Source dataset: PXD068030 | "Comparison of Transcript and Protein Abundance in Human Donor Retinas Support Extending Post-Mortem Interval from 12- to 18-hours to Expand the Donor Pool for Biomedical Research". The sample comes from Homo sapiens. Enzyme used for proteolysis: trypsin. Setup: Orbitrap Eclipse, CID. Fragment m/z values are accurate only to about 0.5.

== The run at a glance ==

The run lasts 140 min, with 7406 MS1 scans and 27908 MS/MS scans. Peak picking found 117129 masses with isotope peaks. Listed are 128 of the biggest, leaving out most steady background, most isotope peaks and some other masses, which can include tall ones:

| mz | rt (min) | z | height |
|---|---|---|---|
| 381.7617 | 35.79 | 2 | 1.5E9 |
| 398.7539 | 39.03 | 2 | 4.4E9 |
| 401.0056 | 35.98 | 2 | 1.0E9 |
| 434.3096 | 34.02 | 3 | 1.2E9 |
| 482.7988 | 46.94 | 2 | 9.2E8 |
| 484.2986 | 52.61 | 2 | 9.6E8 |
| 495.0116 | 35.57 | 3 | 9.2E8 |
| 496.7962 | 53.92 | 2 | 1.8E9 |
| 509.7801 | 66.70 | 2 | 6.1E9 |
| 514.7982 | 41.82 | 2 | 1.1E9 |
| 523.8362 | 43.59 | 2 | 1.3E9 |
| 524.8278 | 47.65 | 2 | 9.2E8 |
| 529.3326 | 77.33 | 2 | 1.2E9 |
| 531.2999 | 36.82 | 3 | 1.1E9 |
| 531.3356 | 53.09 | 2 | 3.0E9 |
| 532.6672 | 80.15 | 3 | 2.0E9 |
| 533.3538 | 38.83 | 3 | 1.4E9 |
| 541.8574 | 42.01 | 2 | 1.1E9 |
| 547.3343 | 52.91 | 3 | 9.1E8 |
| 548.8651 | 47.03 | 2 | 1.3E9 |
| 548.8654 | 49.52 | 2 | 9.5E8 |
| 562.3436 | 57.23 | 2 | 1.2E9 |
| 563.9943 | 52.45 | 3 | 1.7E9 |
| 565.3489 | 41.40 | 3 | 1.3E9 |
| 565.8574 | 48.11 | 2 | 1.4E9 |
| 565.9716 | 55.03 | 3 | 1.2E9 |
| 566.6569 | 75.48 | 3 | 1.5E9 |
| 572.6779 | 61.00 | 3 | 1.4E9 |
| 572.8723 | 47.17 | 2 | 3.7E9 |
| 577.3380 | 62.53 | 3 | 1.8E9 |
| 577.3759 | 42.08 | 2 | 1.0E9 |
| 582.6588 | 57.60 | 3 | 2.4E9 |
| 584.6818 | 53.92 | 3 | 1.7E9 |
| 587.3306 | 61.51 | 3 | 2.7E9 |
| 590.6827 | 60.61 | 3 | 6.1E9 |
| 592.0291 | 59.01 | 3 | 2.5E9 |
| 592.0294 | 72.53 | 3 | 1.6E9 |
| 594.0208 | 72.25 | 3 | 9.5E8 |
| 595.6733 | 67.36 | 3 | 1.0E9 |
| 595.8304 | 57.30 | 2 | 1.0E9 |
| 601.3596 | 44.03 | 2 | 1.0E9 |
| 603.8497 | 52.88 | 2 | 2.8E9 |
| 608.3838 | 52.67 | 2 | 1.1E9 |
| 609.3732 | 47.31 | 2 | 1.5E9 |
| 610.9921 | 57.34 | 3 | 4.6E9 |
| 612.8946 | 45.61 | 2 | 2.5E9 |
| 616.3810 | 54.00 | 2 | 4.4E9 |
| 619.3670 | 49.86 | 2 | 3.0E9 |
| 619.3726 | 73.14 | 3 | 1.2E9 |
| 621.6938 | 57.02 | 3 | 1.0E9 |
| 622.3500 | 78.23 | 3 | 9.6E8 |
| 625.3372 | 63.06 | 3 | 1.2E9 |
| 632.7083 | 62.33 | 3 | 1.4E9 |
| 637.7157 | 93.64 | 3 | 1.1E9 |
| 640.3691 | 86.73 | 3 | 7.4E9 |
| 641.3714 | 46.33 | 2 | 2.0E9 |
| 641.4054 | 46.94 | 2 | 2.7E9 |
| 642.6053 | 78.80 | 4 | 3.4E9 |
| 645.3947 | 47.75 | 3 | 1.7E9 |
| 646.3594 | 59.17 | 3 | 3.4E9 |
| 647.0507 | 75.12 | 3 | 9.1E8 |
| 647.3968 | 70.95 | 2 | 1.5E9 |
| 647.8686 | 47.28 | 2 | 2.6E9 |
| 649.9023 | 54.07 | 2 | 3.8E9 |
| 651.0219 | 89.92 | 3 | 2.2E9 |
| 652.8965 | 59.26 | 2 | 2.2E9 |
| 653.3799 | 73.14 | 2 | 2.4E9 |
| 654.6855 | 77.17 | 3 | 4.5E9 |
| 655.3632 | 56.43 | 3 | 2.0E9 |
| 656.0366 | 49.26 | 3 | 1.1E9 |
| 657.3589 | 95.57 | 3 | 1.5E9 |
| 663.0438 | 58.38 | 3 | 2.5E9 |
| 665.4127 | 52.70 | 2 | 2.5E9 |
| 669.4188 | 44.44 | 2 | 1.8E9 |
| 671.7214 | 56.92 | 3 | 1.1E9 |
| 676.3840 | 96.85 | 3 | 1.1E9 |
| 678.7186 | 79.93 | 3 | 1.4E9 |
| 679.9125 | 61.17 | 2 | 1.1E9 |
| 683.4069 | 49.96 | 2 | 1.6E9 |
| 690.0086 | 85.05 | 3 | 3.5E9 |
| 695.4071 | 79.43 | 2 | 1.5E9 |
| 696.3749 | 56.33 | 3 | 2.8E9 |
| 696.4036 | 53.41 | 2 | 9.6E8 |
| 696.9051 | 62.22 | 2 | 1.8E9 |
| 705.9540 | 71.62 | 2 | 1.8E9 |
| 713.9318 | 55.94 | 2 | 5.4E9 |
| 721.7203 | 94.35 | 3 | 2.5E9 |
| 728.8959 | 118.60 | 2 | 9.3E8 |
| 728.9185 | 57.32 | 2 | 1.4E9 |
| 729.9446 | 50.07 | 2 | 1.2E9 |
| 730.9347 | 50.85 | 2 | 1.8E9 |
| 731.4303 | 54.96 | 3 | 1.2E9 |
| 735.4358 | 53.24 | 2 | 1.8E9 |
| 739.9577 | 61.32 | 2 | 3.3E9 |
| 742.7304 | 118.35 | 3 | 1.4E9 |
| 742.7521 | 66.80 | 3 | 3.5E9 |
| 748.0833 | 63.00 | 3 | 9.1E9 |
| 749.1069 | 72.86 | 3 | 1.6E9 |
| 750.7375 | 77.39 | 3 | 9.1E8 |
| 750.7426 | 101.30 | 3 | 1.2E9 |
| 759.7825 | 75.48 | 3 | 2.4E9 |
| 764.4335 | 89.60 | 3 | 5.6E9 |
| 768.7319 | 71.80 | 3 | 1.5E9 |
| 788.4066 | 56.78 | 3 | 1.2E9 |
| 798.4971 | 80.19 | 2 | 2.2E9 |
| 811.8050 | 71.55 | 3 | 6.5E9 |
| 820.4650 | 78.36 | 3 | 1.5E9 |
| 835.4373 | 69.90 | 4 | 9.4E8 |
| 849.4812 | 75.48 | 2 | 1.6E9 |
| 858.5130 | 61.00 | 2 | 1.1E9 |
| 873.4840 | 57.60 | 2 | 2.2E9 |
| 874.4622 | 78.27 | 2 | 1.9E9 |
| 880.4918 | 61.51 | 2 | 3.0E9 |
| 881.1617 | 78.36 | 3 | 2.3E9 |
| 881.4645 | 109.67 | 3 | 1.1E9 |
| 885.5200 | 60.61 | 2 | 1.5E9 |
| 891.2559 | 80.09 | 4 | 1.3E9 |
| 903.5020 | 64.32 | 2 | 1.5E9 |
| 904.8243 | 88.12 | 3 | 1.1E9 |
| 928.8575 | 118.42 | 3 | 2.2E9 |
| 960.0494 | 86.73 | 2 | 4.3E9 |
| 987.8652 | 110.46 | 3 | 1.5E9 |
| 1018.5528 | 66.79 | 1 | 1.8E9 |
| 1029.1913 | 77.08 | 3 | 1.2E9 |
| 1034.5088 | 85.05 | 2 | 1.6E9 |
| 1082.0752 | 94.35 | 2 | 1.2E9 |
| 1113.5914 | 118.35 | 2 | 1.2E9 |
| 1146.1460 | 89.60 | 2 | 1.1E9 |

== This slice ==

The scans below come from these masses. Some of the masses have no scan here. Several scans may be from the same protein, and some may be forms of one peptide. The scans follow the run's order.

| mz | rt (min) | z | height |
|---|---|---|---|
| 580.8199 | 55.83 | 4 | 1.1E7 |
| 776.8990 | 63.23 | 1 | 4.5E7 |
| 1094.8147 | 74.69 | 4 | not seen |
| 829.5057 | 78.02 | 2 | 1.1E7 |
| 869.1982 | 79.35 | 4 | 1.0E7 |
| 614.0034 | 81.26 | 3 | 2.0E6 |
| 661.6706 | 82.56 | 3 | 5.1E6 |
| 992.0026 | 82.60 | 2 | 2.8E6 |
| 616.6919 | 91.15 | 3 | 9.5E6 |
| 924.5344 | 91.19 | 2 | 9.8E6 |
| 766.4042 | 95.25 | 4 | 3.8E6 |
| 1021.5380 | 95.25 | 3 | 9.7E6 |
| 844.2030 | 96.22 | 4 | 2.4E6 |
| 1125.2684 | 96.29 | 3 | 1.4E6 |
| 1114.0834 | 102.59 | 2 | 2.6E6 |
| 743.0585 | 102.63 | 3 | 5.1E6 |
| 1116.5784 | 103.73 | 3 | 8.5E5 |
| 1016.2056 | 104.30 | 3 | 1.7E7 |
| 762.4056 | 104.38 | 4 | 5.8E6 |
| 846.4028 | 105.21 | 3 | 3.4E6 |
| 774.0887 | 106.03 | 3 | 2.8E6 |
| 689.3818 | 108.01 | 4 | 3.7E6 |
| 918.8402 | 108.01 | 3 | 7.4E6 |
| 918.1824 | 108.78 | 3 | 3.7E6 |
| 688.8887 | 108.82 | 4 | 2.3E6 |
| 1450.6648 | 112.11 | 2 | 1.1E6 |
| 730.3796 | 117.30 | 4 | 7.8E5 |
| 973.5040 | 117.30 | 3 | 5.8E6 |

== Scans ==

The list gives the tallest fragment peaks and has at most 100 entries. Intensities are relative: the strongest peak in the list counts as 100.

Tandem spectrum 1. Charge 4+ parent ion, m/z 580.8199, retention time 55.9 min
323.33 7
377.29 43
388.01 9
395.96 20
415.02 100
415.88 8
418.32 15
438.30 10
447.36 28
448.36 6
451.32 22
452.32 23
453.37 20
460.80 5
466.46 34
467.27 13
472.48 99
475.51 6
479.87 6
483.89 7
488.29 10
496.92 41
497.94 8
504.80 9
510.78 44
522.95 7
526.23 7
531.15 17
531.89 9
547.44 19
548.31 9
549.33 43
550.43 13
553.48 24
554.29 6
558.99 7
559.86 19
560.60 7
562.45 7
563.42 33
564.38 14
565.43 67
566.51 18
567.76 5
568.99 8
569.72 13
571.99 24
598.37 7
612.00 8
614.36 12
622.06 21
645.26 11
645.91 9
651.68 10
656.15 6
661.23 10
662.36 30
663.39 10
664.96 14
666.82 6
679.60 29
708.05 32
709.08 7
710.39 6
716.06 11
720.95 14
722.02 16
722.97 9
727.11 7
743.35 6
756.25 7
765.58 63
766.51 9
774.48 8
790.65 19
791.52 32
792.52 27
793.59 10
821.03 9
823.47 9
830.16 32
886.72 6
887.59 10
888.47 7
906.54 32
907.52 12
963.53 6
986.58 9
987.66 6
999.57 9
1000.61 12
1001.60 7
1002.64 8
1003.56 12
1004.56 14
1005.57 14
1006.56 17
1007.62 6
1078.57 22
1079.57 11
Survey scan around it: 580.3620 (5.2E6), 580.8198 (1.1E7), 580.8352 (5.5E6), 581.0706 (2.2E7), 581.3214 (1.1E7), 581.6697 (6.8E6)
Likeliest peptide: [TMTpro]-LELMDIIAENVLSEDRR
Confidence: 0.65
Other contenders: none of these (0.35)
Source protein: Vacuolar protein sorting-associated protein 33A (VPS33A, Q96AX1), if the peptide is right
Interpreted peaks: b1 at 418.32, y12+++ at 472.48, y13+++ at 510.78, b2 at 547.44, b2 iso1 at 548.31, y11++ at 651.68, y5 at 662.36, y5 iso1 at 663.39, y12++ at 708.05, y13++ at 765.58, b4 at 791.52, b12++ at 830.16, y15++ at 887.59, b5 at 906.54, b5 iso1 at 907.52

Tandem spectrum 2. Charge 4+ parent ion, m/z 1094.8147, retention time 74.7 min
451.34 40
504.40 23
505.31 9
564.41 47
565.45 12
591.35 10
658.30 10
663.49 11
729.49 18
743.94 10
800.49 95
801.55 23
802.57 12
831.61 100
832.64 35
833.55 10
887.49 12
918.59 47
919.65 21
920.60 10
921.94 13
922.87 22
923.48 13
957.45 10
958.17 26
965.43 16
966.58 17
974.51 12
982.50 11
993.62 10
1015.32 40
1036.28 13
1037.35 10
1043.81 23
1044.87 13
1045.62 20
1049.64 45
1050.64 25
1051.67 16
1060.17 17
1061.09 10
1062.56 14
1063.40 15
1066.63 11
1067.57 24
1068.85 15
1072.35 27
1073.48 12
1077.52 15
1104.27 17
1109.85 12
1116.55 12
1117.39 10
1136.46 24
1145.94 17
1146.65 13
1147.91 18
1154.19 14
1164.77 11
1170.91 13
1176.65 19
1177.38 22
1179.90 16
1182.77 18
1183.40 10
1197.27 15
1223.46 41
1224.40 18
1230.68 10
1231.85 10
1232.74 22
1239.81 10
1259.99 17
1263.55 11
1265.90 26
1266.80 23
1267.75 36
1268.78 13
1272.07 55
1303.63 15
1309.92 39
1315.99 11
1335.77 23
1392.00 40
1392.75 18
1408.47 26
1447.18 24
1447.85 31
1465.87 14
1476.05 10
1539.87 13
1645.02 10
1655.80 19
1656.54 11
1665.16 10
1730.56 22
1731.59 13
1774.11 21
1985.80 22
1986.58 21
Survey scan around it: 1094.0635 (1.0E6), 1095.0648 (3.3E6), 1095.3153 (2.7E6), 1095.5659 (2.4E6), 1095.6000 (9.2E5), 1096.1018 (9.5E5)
Likeliest peptide: [TMTpro]-AQPGAAPGIYQQSAEASSSQGTAANSQSYTIMSPAVLK[TMTpro]
Confidence: 0.99
Source protein: RNA-binding protein 10 (RBM10, P98175)
Interpreted peaks: y1 at 451.34, b2 at 504.40, b2 iso1 at 505.31, y2 at 564.41, y2 iso1 at 565.45, b4 at 658.30, y3 at 663.49, b5 at 729.49, b6 at 800.49, b6 iso1 at 801.55, y5 at 831.61, y5 iso1 at 832.64, y6 at 918.59, y6 iso1 at 919.65, y7 at 1049.64, b9 at 1067.57, y20++ at 1179.90, y21++ at 1223.46, b10 at 1230.68, b24++ at 1267.75, b28++ at 1476.05, b14 at 1645.02

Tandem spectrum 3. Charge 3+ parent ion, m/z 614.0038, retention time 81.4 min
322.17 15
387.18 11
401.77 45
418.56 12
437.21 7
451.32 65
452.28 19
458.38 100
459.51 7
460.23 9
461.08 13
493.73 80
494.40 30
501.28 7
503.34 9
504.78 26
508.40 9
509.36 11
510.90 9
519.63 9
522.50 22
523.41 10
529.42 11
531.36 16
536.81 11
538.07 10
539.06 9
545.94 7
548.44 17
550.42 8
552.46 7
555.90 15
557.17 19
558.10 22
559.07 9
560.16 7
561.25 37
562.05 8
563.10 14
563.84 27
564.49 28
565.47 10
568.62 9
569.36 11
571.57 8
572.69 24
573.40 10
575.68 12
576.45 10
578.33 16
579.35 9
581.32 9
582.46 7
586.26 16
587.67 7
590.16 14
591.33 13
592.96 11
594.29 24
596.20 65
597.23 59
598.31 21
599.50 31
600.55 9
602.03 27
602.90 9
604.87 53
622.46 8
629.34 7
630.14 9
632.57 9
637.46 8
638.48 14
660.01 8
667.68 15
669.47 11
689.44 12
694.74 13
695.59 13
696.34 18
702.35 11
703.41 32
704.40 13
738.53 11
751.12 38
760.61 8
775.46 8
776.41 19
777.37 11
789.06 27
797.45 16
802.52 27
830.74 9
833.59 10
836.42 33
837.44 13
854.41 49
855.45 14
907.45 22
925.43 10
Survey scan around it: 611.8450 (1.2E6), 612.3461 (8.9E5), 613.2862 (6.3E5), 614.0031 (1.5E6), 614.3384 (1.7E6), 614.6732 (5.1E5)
Likeliest peptide: [TMTpro]-ADVIVLAGTVC[Carbamidomethyl]DFR
Confidence: 0.99
Source protein: 2-hydroxyacyl-CoA lyase 2 (ILVBL, A1L0T0)
Interpreted peaks: y2 at 322.17, y3 at 437.21, b7++ at 493.73, b8++ at 522.50, y10++ at 569.36, b10++ at 622.46, y5 at 696.34, b11++ at 702.35, b4 at 703.41, b4 iso1 at 704.40, b12-H2O++ at 751.12, y6 at 797.45, b5 at 802.52, b13++ at 833.59, y7 at 854.41, y7 iso1 at 855.45, y8 at 925.43

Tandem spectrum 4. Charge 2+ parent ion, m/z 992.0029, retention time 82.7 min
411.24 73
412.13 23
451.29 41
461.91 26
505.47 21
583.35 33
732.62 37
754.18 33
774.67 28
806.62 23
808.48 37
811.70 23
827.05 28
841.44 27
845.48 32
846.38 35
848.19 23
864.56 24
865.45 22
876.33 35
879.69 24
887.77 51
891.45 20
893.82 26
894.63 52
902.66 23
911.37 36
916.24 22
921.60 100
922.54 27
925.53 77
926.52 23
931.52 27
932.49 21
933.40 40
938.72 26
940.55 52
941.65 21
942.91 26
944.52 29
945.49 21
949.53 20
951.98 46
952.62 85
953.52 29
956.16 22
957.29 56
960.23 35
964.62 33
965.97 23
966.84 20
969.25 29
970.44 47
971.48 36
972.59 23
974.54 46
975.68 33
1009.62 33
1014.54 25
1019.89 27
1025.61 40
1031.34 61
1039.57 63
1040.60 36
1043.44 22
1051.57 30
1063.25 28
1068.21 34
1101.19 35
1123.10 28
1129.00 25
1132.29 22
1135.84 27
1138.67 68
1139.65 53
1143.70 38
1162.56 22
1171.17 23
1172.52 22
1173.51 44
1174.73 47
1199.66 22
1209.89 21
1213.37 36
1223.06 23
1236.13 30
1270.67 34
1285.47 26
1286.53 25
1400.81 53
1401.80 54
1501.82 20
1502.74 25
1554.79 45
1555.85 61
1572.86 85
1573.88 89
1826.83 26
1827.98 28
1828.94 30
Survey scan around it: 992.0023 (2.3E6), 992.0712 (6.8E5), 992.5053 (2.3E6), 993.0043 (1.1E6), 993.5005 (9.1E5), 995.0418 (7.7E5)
Likeliest peptide: [TMTpro]-GMNFSVVVFDTAPTGH
Confidence: 0.99
Source protein: ATPase GET3 (GET3, O43681)
Interpreted peaks: y4 at 411.24, y4 iso1 at 412.13, y6 at 583.35, y15++ at 811.70, b5 at 841.44, y8 at 845.48, b6 at 940.55, b6 iso1 at 941.65, y9 at 944.52, y9 iso1 at 945.49, b7 at 1039.57, b7 iso1 at 1040.60, y10 at 1043.44, b8 at 1138.67, b8 iso1 at 1139.65, b10 at 1400.81, b10 iso1 at 1401.80, b11 at 1501.82, b12-H2O at 1554.79, b12 at 1572.86, b12 iso1 at 1573.88, b15 at 1827.98, b15 iso1 at 1828.94

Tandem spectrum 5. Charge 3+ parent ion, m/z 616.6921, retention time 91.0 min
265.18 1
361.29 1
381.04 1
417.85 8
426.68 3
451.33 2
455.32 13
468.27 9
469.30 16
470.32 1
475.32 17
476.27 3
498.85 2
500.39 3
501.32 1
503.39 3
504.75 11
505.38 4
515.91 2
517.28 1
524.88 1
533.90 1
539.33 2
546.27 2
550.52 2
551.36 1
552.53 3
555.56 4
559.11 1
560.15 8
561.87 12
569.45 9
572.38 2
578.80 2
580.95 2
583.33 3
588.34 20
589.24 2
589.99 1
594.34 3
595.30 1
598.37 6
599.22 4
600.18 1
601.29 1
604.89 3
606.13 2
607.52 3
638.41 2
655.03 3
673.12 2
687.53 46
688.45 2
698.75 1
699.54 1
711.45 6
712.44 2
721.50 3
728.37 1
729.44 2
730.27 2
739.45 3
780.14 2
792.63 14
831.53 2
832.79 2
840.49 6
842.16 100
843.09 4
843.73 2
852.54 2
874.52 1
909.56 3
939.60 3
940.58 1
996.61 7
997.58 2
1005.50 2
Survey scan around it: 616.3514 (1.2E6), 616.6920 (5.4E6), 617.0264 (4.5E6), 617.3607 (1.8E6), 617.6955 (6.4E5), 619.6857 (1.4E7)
Likeliest peptide: [TMTpro]-YVATLGVEVHPLVF
Confidence: 0.99
Source protein: GTP-binding nuclear protein Ran (RAN, P62826)
Interpreted peaks: b6++ at 455.32, b1 at 468.27, y4 at 475.32, y4 iso1 at 476.27, b7++ at 504.75, a2 at 539.33, y10++ at 555.56, b8++ at 569.45, y5-H2O at 594.34, y5-H2O iso1 at 595.30, b10++ at 687.53, y6 at 711.45, y6 iso1 at 712.44, b4-H2O at 721.50, b4 at 739.45, b12++ at 792.63, y7 at 840.49, b13++ at 842.16, b6 at 909.56, y8 at 939.60, y8 iso1 at 940.58, y9 at 996.61, y9 iso1 at 997.58

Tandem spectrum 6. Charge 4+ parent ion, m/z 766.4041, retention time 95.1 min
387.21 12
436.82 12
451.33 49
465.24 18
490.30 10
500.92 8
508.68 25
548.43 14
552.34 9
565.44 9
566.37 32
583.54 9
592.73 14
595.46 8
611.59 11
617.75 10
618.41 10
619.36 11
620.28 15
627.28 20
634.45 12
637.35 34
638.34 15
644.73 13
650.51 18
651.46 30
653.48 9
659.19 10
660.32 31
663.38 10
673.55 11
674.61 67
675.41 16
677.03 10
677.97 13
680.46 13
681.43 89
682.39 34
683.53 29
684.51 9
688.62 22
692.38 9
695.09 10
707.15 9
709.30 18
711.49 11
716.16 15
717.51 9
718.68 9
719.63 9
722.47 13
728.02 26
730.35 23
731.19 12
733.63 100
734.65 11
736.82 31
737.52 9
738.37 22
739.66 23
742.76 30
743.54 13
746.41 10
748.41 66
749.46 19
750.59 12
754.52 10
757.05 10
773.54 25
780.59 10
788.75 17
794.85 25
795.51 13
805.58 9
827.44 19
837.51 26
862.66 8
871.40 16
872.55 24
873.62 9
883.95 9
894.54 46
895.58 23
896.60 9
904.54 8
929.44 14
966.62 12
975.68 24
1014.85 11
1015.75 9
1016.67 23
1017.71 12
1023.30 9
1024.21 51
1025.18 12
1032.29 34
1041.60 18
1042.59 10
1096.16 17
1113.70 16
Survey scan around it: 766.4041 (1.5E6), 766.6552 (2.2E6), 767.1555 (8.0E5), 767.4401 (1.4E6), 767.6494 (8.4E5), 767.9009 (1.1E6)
Likeliest peptide: [TMTpro]-LELLVGSPASC[Carbamidomethyl]M[Oxidation]ELELYGVDDK[TMTpro]
Confidence: 0.99
Source protein: Tubulin-folding cofactor B (TBCB, Q99426)
Interpreted peaks: y1 at 451.33, y2 at 566.37, b3 at 660.32, y3-H2O at 663.38, y3 at 681.43, y3 iso1 at 682.39, b4 at 773.54, y5 at 837.51, b5 at 872.55, b5 iso1 at 873.62, y14++ or b15++ at 975.68, b7 at 1016.67, b7 iso1 at 1017.71, y15++ at 1024.21, b16++ at 1032.29, y17++ at 1096.16

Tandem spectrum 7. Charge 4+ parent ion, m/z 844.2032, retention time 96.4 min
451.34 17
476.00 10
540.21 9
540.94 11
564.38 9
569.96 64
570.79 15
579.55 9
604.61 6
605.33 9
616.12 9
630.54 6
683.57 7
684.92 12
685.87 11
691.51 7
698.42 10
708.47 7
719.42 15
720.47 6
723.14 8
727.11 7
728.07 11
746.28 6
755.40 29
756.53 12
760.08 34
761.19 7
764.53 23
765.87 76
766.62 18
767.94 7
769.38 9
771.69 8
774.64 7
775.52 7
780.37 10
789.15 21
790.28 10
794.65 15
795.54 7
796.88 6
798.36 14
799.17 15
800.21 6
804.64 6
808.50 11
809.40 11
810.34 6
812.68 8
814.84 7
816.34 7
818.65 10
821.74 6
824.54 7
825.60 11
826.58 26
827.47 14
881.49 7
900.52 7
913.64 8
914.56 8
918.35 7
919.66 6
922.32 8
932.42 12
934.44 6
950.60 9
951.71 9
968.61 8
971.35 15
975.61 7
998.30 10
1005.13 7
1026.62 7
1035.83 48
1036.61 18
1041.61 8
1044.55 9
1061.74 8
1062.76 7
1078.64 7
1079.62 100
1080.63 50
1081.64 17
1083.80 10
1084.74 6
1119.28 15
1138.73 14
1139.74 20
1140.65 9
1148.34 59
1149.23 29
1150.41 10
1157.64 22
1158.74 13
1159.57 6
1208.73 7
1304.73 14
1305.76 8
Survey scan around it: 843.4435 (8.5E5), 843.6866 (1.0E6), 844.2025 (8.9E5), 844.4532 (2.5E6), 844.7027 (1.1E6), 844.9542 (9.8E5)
Likeliest peptide: [TMTpro]-LFAGAWEPQPEGPLPLDIPQASPQQVQR
Confidence: 0.90
Source protein: 2-hydroxyacyl-CoA lyase 2 (ILVBL, A1L0T0)
Interpreted peaks: y10++ at 569.96, y6 at 755.40, y6 iso1 at 756.53, b5 at 764.53, b11++ at 765.87, y14++ at 789.15, y7-H2O at 824.54, y8 or y17-H2O++ at 913.64, b6 at 950.60, y19++ at 1035.83, y9 at 1041.61, b7 at 1079.62, b7 iso1 at 1080.63, y10 at 1138.73, y21++ at 1148.34, b9 at 1304.73

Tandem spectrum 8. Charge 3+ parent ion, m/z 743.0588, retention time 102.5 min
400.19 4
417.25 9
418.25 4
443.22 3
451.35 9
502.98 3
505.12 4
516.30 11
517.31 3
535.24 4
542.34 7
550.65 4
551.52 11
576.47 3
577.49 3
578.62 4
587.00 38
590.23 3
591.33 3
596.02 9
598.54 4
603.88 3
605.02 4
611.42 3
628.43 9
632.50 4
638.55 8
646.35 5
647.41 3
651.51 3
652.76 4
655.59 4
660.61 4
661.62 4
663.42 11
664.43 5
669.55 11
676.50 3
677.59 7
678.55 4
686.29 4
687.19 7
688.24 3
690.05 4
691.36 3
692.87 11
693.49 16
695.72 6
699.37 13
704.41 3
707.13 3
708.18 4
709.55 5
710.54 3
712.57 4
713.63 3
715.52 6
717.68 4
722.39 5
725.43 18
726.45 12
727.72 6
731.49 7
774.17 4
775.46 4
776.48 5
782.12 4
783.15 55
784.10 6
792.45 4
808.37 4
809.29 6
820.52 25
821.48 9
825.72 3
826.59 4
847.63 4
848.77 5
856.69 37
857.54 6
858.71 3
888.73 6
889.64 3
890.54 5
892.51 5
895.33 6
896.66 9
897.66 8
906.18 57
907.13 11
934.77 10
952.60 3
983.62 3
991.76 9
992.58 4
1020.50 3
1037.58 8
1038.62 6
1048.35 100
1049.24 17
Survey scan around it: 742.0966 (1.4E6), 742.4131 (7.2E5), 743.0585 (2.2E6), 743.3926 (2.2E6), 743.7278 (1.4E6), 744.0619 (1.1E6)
Likeliest peptide: [TMTpro]-VEGTEPTTAFNLFVGNLN
Confidence: 0.90
Source protein: Nucleolin (NCL, P19338)
Interpreted peaks: y4 at 417.25, y4 iso1 at 418.25, y5 at 516.30, y5 iso1 at 517.31, b9-H2O++ at 587.00, b9++ at 596.02, y6 at 663.42, y6 iso1 at 664.43, b10++ at 669.55, b4 at 691.36, y7 at 776.48, b12++ at 783.15, b5 at 820.52, b5 iso1 at 821.48, b13++ at 856.69, y8 at 890.54, b14++ at 906.18, b15++ at 934.77, b16++ at 991.76, y9 at 1037.58, y9 iso1 at 1038.62, b17++ at 1048.35

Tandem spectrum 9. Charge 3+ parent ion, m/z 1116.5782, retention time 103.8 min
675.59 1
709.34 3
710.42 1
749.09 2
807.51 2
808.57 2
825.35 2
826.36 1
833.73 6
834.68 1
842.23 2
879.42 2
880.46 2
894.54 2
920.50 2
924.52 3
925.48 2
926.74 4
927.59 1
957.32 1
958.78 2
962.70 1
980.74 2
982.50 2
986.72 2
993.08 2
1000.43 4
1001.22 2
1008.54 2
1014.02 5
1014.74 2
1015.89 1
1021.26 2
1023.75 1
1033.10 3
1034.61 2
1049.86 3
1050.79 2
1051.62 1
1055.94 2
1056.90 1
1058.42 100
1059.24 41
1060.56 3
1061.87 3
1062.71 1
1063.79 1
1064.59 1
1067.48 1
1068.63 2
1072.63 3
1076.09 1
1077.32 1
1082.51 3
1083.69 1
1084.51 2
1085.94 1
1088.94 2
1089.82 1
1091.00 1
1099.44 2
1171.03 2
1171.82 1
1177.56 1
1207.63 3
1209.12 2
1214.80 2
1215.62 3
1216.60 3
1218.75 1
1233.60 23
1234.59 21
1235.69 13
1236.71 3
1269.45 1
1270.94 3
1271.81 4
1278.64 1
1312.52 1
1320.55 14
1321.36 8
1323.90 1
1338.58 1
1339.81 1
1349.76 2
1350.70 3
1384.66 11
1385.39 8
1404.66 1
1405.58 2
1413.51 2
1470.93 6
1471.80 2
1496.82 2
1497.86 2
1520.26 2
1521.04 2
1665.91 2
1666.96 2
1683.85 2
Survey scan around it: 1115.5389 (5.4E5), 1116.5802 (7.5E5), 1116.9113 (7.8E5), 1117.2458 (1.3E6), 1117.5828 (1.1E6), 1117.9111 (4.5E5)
Likeliest peptide: [TMTpro]-EEMLLNSDIFWK[TMTpro]PQEAVQGDVGSF
Confidence: 0.99
Source protein: 2-hydroxyacyl-CoA lyase 2 (ILVBL, A1L0T0)
Interpreted peaks: y7 at 709.34, y7 iso1 at 710.42, y8 at 808.57, y13++ at 833.73, y14++ at 926.74, y10 at 1008.54, b12++ at 1058.42, y19++ at 1214.80, y12-H2O at 1215.62, y12 at 1233.60, y12 iso1 at 1234.59, b17++ at 1320.55

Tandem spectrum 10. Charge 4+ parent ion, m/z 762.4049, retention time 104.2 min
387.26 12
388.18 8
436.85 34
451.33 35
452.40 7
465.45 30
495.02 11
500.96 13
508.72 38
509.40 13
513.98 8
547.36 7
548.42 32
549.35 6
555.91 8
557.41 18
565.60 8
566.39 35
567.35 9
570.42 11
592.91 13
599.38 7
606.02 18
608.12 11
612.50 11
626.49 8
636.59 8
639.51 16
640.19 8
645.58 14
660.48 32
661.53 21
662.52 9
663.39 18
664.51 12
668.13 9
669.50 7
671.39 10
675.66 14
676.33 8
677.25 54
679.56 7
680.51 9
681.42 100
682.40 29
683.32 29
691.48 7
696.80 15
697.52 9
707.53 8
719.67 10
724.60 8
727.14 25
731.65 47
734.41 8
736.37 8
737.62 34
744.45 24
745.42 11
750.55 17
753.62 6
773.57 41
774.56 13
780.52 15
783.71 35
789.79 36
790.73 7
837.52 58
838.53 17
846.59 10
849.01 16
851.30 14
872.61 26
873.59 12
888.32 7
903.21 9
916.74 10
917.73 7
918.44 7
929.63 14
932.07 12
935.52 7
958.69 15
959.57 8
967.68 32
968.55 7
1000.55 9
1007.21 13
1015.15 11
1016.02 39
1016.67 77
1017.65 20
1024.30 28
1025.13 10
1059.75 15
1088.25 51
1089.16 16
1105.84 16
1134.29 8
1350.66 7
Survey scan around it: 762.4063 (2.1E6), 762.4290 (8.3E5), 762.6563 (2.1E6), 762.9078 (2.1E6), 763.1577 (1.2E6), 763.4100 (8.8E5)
Against scan 6, the neutral mass is about 16.00 Da lighter. Recurring here: scan 6's b3, b4, b5, b7, y1, y2, y3 and y5. Moved by the same mass, divided by the ion's charge: scan 6's b16++ to 1024.30, y15++ to 1016.02, y17++ to 1088.25.
Likeliest peptide: [TMTpro]-LELLVGSPASC[Carbamidomethyl]MELELYGVDDK[TMTpro]
Confidence: 0.99
Source protein: Tubulin-folding cofactor B (TBCB, Q99426)
Interpreted peaks: y1 at 451.33, y1 iso1 at 452.40, y6++ at 500.96, b2 at 547.36, y7++ or b8++ at 557.41, y2 at 566.39, y2 iso1 at 567.35, b3 at 660.48, y3-H2O at 663.39, y3 at 681.42, y3 iso1 at 682.40, b11-H2O++ at 707.53, b4 at 773.57, b4 iso1 at 774.56, y4 at 780.52, y5 at 837.52, y5 iso1 at 838.53, b13++ at 846.59, b5 at 872.61, b5 iso1 at 873.59, y12++ at 888.32, b14++ at 903.21, b6 at 929.63, y13++ at 932.07, b15-H2O++ or y14-H2O++ at 958.69, y14++ or b15++ at 967.68, y6 at 1000.55, b16-H2O++ at 1015.15, y15++ at 1016.02, b7 at 1016.67, b7 iso1 at 1017.65, b16++ at 1024.30, y16++ at 1059.75, y17++ at 1088.25, b17++ at 1105.84, b18++ at 1134.29

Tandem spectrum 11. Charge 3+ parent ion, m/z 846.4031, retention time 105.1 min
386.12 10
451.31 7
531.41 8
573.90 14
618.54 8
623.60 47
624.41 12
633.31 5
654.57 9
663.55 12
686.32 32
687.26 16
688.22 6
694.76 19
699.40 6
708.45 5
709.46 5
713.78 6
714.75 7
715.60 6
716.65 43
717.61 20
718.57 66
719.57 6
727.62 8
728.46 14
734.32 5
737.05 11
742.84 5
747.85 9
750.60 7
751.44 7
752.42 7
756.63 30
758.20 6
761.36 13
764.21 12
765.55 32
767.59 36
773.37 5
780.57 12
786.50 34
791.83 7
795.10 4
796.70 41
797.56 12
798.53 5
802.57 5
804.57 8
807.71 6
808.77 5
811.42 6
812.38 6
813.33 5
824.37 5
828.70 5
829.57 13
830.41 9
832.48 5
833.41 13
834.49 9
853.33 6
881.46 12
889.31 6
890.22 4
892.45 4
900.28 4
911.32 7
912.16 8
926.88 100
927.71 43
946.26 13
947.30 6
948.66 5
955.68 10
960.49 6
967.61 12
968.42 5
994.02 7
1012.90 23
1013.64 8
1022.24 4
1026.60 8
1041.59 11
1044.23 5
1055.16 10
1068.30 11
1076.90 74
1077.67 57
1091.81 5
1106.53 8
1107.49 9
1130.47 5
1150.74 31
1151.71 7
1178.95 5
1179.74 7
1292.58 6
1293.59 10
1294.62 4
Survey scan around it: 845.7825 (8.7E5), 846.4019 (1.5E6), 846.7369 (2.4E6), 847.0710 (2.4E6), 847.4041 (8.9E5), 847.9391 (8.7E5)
Likeliest peptide: [TMTpro]-LC[Carbamidomethyl]RPDAEVWC[Carbamidomethyl]LFGDGAFGY
Confidence: 0.99
Source protein: 2-hydroxyacyl-CoA lyase 2 (ILVBL, A1L0T0)
Interpreted peaks: y3 at 386.12, b7++ at 573.90, b8++ at 623.60, y7 at 686.32, y7 iso1 at 687.26, b9++ at 716.65, b3 at 734.32, b10++ at 796.70, y8 at 833.41, y8 iso1 at 834.49, b12++ at 926.88, b14++ at 1012.90, b16++ at 1076.90, y10 at 1106.53, y11 at 1292.58

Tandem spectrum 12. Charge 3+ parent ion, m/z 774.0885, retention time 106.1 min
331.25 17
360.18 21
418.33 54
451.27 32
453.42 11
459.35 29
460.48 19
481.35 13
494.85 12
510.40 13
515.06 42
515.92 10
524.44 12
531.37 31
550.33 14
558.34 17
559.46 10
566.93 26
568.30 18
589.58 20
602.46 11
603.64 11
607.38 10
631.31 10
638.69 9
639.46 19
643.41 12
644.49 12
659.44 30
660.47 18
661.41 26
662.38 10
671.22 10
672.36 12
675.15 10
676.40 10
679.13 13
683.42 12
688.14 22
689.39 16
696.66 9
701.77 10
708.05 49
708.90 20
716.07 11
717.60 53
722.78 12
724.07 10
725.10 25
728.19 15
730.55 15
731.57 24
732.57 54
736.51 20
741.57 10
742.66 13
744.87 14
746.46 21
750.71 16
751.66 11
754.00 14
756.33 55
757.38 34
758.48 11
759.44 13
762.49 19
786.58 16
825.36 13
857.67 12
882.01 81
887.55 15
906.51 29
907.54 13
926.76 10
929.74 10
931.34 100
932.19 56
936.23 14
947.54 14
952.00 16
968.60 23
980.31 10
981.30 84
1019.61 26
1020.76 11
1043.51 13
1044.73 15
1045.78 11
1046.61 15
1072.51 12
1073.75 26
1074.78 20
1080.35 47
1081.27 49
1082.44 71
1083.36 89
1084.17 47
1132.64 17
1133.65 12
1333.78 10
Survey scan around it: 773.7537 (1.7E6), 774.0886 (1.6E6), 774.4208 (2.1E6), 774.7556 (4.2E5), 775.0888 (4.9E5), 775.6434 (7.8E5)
Likeliest peptide: [TMTpro]-LELMDIIAENVLSEDRR
Confidence: 0.99
Source protein: Vacuolar protein sorting-associated protein 33A (VPS33A, Q96AX1)
Interpreted peaks: y2 at 331.25, b1 at 418.33, y8++ at 494.85, b8++ at 602.46, y12++ at 708.05, b10++ at 724.07, y15++ at 887.55, b5 at 906.51, b5 iso1 at 907.54, y16++ at 952.00, b6 at 1019.61, b6 iso1 at 1020.76, b16++ at 1073.75, b7 at 1132.64, b7 iso1 at 1133.65

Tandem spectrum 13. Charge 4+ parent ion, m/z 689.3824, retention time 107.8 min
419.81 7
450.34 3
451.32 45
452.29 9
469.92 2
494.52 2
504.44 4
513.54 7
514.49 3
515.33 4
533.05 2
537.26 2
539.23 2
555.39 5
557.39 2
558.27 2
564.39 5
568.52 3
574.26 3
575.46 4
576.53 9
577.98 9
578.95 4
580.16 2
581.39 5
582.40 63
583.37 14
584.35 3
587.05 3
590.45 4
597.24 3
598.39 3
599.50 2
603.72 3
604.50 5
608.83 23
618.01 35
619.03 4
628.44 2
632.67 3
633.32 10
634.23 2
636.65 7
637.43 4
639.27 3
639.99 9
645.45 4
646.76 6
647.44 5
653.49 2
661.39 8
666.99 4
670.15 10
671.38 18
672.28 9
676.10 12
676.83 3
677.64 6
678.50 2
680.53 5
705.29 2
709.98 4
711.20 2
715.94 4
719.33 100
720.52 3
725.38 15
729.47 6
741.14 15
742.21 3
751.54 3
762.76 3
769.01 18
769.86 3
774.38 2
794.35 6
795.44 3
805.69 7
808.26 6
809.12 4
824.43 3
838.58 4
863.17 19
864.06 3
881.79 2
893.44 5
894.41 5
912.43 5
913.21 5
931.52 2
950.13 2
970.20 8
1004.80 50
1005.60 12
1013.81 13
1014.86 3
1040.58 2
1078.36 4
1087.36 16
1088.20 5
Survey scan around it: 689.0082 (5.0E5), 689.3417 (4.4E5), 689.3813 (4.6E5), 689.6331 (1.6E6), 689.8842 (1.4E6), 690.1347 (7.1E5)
Likeliest peptide: [TMTpro]-LHLGIPEAVFVEDVDSFMK[TMTpro]
Confidence: 0.99
Source protein: Prefoldin subunit 3 (VBP1, P61758)
Interpreted peaks: y1 at 451.32, y1 iso1 at 452.29, b2 at 555.39, y2 at 582.40, y2 iso1 at 583.37, b9-H2O++ at 608.83, b9++ at 618.01, b4 at 725.38, y3 at 729.47, b11++ at 741.14, b5 at 838.58, b13++ at 863.17, y5 at 931.52, b16-H2O++ at 1004.80, b16++ at 1013.81, b17++ at 1087.36

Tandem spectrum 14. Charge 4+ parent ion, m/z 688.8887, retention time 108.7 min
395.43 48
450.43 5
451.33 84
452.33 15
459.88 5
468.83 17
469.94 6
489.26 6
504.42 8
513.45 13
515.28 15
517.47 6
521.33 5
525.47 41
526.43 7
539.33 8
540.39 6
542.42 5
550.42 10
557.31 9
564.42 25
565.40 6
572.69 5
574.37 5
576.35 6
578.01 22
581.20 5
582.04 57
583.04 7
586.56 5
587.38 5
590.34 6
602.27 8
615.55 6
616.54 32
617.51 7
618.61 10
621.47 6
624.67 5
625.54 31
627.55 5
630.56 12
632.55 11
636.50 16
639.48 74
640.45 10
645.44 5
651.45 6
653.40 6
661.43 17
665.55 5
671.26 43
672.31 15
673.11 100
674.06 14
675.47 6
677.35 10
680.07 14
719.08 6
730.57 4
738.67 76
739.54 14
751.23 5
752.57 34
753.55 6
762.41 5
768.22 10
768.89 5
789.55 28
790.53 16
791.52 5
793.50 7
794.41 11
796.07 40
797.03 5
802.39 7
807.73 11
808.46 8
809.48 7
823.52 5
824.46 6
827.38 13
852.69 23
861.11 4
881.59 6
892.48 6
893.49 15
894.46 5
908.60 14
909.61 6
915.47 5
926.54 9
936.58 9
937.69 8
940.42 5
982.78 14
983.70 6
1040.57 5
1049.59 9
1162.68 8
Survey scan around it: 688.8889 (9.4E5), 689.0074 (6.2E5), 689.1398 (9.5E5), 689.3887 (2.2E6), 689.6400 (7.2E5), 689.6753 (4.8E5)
Likeliest peptide: [TMTpro]-MITSAAGIISLLDEDEPQLK[TMTpro]
Confidence: 0.99
Source protein: 26S proteasome non-ATPase regulatory subunit 1 (PSMD1, Q99460)
Interpreted peaks: y4++ at 395.43, y1 at 451.33, y1 iso1 at 452.33, a2 at 521.33, b8++ at 525.47, y2 at 564.42, y2 iso1 at 565.40, y7++ or b9++ at 582.04, b10-H2O++ at 616.54, b10++ at 625.54, y8++ at 639.48, b11-H2O++ at 673.11, b12++ at 738.67, y10++ at 752.57, y4 at 789.55, y4 iso1 at 790.53, y11++ or b13++ at 796.07, b5 at 808.46, y12++ at 852.69, b7 at 936.58, b16++ at 982.78, b8 at 1049.59, y7 or b9 at 1162.68

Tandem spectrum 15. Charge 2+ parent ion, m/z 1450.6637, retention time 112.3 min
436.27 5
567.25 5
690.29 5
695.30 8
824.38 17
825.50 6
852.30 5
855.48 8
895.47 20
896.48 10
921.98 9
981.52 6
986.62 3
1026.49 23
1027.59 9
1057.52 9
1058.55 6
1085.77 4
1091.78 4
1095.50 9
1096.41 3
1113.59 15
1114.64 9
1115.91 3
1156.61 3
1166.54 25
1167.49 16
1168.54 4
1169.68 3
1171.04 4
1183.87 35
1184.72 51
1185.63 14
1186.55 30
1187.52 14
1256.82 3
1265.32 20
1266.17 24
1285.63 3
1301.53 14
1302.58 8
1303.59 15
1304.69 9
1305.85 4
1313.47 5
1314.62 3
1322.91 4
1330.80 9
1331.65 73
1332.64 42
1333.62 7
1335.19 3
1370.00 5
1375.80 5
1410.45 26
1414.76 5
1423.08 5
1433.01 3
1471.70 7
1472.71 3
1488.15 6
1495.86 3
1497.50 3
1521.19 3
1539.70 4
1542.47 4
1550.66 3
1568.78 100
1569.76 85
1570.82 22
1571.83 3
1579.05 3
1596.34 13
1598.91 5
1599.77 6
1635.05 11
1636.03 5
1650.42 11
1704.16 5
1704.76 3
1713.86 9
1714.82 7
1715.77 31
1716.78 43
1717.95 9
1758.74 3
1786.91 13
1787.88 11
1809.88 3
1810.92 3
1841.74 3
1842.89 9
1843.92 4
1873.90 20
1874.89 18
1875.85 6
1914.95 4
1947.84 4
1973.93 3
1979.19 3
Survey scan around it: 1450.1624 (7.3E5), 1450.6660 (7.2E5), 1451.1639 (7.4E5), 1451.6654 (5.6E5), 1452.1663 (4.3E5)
Likeliest peptide: [TMTpro]-MMQEAMSAFPGIDEAMSYAEVMR as its M+1 isotope
Confidence: 0.99
Source protein: ATPase GET3 (GET3, O43681)
Interpreted peaks: b1 at 436.27, b2 at 567.25, b3 at 695.30, b4 at 824.38, b4 iso1 at 825.50, y7 at 855.48, b5 at 895.47, b5 iso1 at 896.48, y8 at 986.62, b6 at 1026.49, b6 iso1 at 1027.59, y9 at 1057.52, y9 iso1 at 1058.55, b7-H2O at 1095.50, b7-H2O iso1 at 1096.41, b7 at 1113.59, b7 iso1 at 1114.64, a8 at 1156.61, b8-H2O at 1166.54, b8 at 1184.72, b8 iso1 at 1185.63, y10 at 1186.55, y10 iso1 at 1187.52, y11 at 1301.53, y11 iso1 at 1302.58, a9 at 1303.59, b9 at 1331.65, b9 iso1 at 1332.64, y12 at 1414.76, y13 at 1471.70, y13 iso1 at 1472.71, y14-H2O at 1550.66, y14 at 1568.78, y14 iso1 at 1569.76, b12 at 1598.91, b12 iso1 at 1599.77, b13 at 1713.86, b13 iso1 at 1714.82, y15 at 1715.77, y16 at 1786.91, y16 iso1 at 1787.88, b14 at 1842.89, b14 iso1 at 1843.92, y17 at 1873.90, y17 iso1 at 1874.89

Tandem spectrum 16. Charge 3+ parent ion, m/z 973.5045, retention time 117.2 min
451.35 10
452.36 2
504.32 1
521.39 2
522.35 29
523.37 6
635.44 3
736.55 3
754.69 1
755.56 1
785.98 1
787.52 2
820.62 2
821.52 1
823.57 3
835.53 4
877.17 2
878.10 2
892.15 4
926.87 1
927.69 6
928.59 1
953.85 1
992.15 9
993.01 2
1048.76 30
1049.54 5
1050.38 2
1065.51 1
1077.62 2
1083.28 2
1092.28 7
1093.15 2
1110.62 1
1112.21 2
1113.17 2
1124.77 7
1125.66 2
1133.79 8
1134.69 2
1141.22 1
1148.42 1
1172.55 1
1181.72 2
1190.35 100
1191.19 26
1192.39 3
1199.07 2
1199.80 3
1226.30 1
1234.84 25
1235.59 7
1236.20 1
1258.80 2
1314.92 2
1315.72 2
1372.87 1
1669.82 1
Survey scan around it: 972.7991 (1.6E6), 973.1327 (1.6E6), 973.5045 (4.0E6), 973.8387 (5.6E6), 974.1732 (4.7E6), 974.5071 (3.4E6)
Likeliest peptide: [TMTpro]-FC[Carbamidomethyl]GDLDC[Carbamidomethyl]PDWVLAEISTLAK[TMTpro]
Confidence: 0.99
Source protein: COMM domain-containing protein 4 (COMMD4, Q9H0A8)
Interpreted peaks: y1 at 451.35, b1 at 452.36, y2 at 522.35, y2 iso1 at 523.37, y3 at 635.44, y4 at 736.55, y5 at 823.57, b11++ at 835.53, b12++ at 892.15, b13++ at 927.69, b14++ at 992.15, b15++ at 1048.76, b16++ at 1092.28, b17-H2O++ at 1133.79, b7 at 1172.55, b18-H2O++ at 1190.35, b19++ at 1234.84

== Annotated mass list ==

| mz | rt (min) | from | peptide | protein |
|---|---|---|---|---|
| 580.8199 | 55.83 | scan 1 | [TMTpro]-LELMDIIAENVLSEDRR (uncertain) | VPS33A, if the peptide is right |
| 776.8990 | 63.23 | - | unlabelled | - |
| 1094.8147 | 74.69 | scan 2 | [TMTpro]-AQPGAAPGIYQQSAEASSSQGTAANSQSYTIMSPAVLK[TMTpro] | RBM10 |
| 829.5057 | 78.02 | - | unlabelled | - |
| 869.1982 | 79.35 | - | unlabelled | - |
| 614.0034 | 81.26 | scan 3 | [TMTpro]-ADVIVLAGTVC[Carbamidomethyl]DFR | ILVBL |
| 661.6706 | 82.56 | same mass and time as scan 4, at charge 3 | [TMTpro]-GMNFSVVVFDTAPTGH | GET3 |
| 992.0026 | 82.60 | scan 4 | [TMTpro]-GMNFSVVVFDTAPTGH | GET3 |
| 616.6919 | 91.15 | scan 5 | [TMTpro]-YVATLGVEVHPLVF | RAN |
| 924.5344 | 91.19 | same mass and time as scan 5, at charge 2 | [TMTpro]-YVATLGVEVHPLVF | RAN |
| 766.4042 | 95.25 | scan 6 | [TMTpro]-LELLVGSPASC[Carbamidomethyl]M[Oxidation]ELELYGVDDK[TMTpro] | TBCB |
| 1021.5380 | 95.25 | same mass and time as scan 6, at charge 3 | [TMTpro]-LELLVGSPASC[Carbamidomethyl]M[Oxidation]ELELYGVDDK[TMTpro] | TBCB |
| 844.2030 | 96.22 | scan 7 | [TMTpro]-LFAGAWEPQPEGPLPLDIPQASPQQVQR | ILVBL |
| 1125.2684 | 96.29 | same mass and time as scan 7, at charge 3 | [TMTpro]-LFAGAWEPQPEGPLPLDIPQASPQQVQR | ILVBL |
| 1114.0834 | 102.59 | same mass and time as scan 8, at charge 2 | [TMTpro]-VEGTEPTTAFNLFVGNLN | NCL |
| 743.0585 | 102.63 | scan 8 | [TMTpro]-VEGTEPTTAFNLFVGNLN | NCL |
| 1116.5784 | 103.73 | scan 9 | [TMTpro]-EEMLLNSDIFWK[TMTpro]PQEAVQGDVGSF | ILVBL |
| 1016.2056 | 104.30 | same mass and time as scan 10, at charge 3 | [TMTpro]-LELLVGSPASC[Carbamidomethyl]MELELYGVDDK[TMTpro] | TBCB |
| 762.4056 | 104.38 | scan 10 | [TMTpro]-LELLVGSPASC[Carbamidomethyl]MELELYGVDDK[TMTpro] | TBCB |
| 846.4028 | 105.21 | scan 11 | [TMTpro]-LC[Carbamidomethyl]RPDAEVWC[Carbamidomethyl]LFGDGAFGY | ILVBL |
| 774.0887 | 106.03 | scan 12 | [TMTpro]-LELMDIIAENVLSEDRR | VPS33A |
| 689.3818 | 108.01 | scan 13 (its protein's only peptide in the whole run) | [TMTpro]-LHLGIPEAVFVEDVDSFMK[TMTpro] | VBP1 (rests on one peptide) |
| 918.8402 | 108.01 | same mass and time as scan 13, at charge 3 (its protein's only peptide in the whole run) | [TMTpro]-LHLGIPEAVFVEDVDSFMK[TMTpro] | VBP1 (rests on one peptide) |
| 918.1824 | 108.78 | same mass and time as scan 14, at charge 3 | [TMTpro]-MITSAAGIISLLDEDEPQLK[TMTpro] | PSMD1 |
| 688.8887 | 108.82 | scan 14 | [TMTpro]-MITSAAGIISLLDEDEPQLK[TMTpro] | PSMD1 |
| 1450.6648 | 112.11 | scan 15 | [TMTpro]-MMQEAMSAFPGIDEAMSYAEVMR as its M+1 isotope | GET3 |
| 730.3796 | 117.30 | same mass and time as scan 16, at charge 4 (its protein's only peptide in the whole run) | [TMTpro]-FC[Carbamidomethyl]GDLDC[Carbamidomethyl]PDWVLAEISTLAK[TMTpro] | COMMD4 (rests on one peptide) |
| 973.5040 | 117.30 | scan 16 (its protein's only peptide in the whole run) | [TMTpro]-FC[Carbamidomethyl]GDLDC[Carbamidomethyl]PDWVLAEISTLAK[TMTpro] | COMMD4 (rests on one peptide) |

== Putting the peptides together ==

- Scans 3, 7, 9 and 11: 4 peptides of 2-hydroxyacyl-CoA lyase 2 (ILVBL, A1L0T0). These scans cover residues 248-275, 344-357, 378-401 and 508-526 of its 632 residues.
- Scans 4 and 15: 2 peptides of ATPase GET3 (GET3, O43681). These scans cover residues 131-153 and 157-172 of its 348 residues.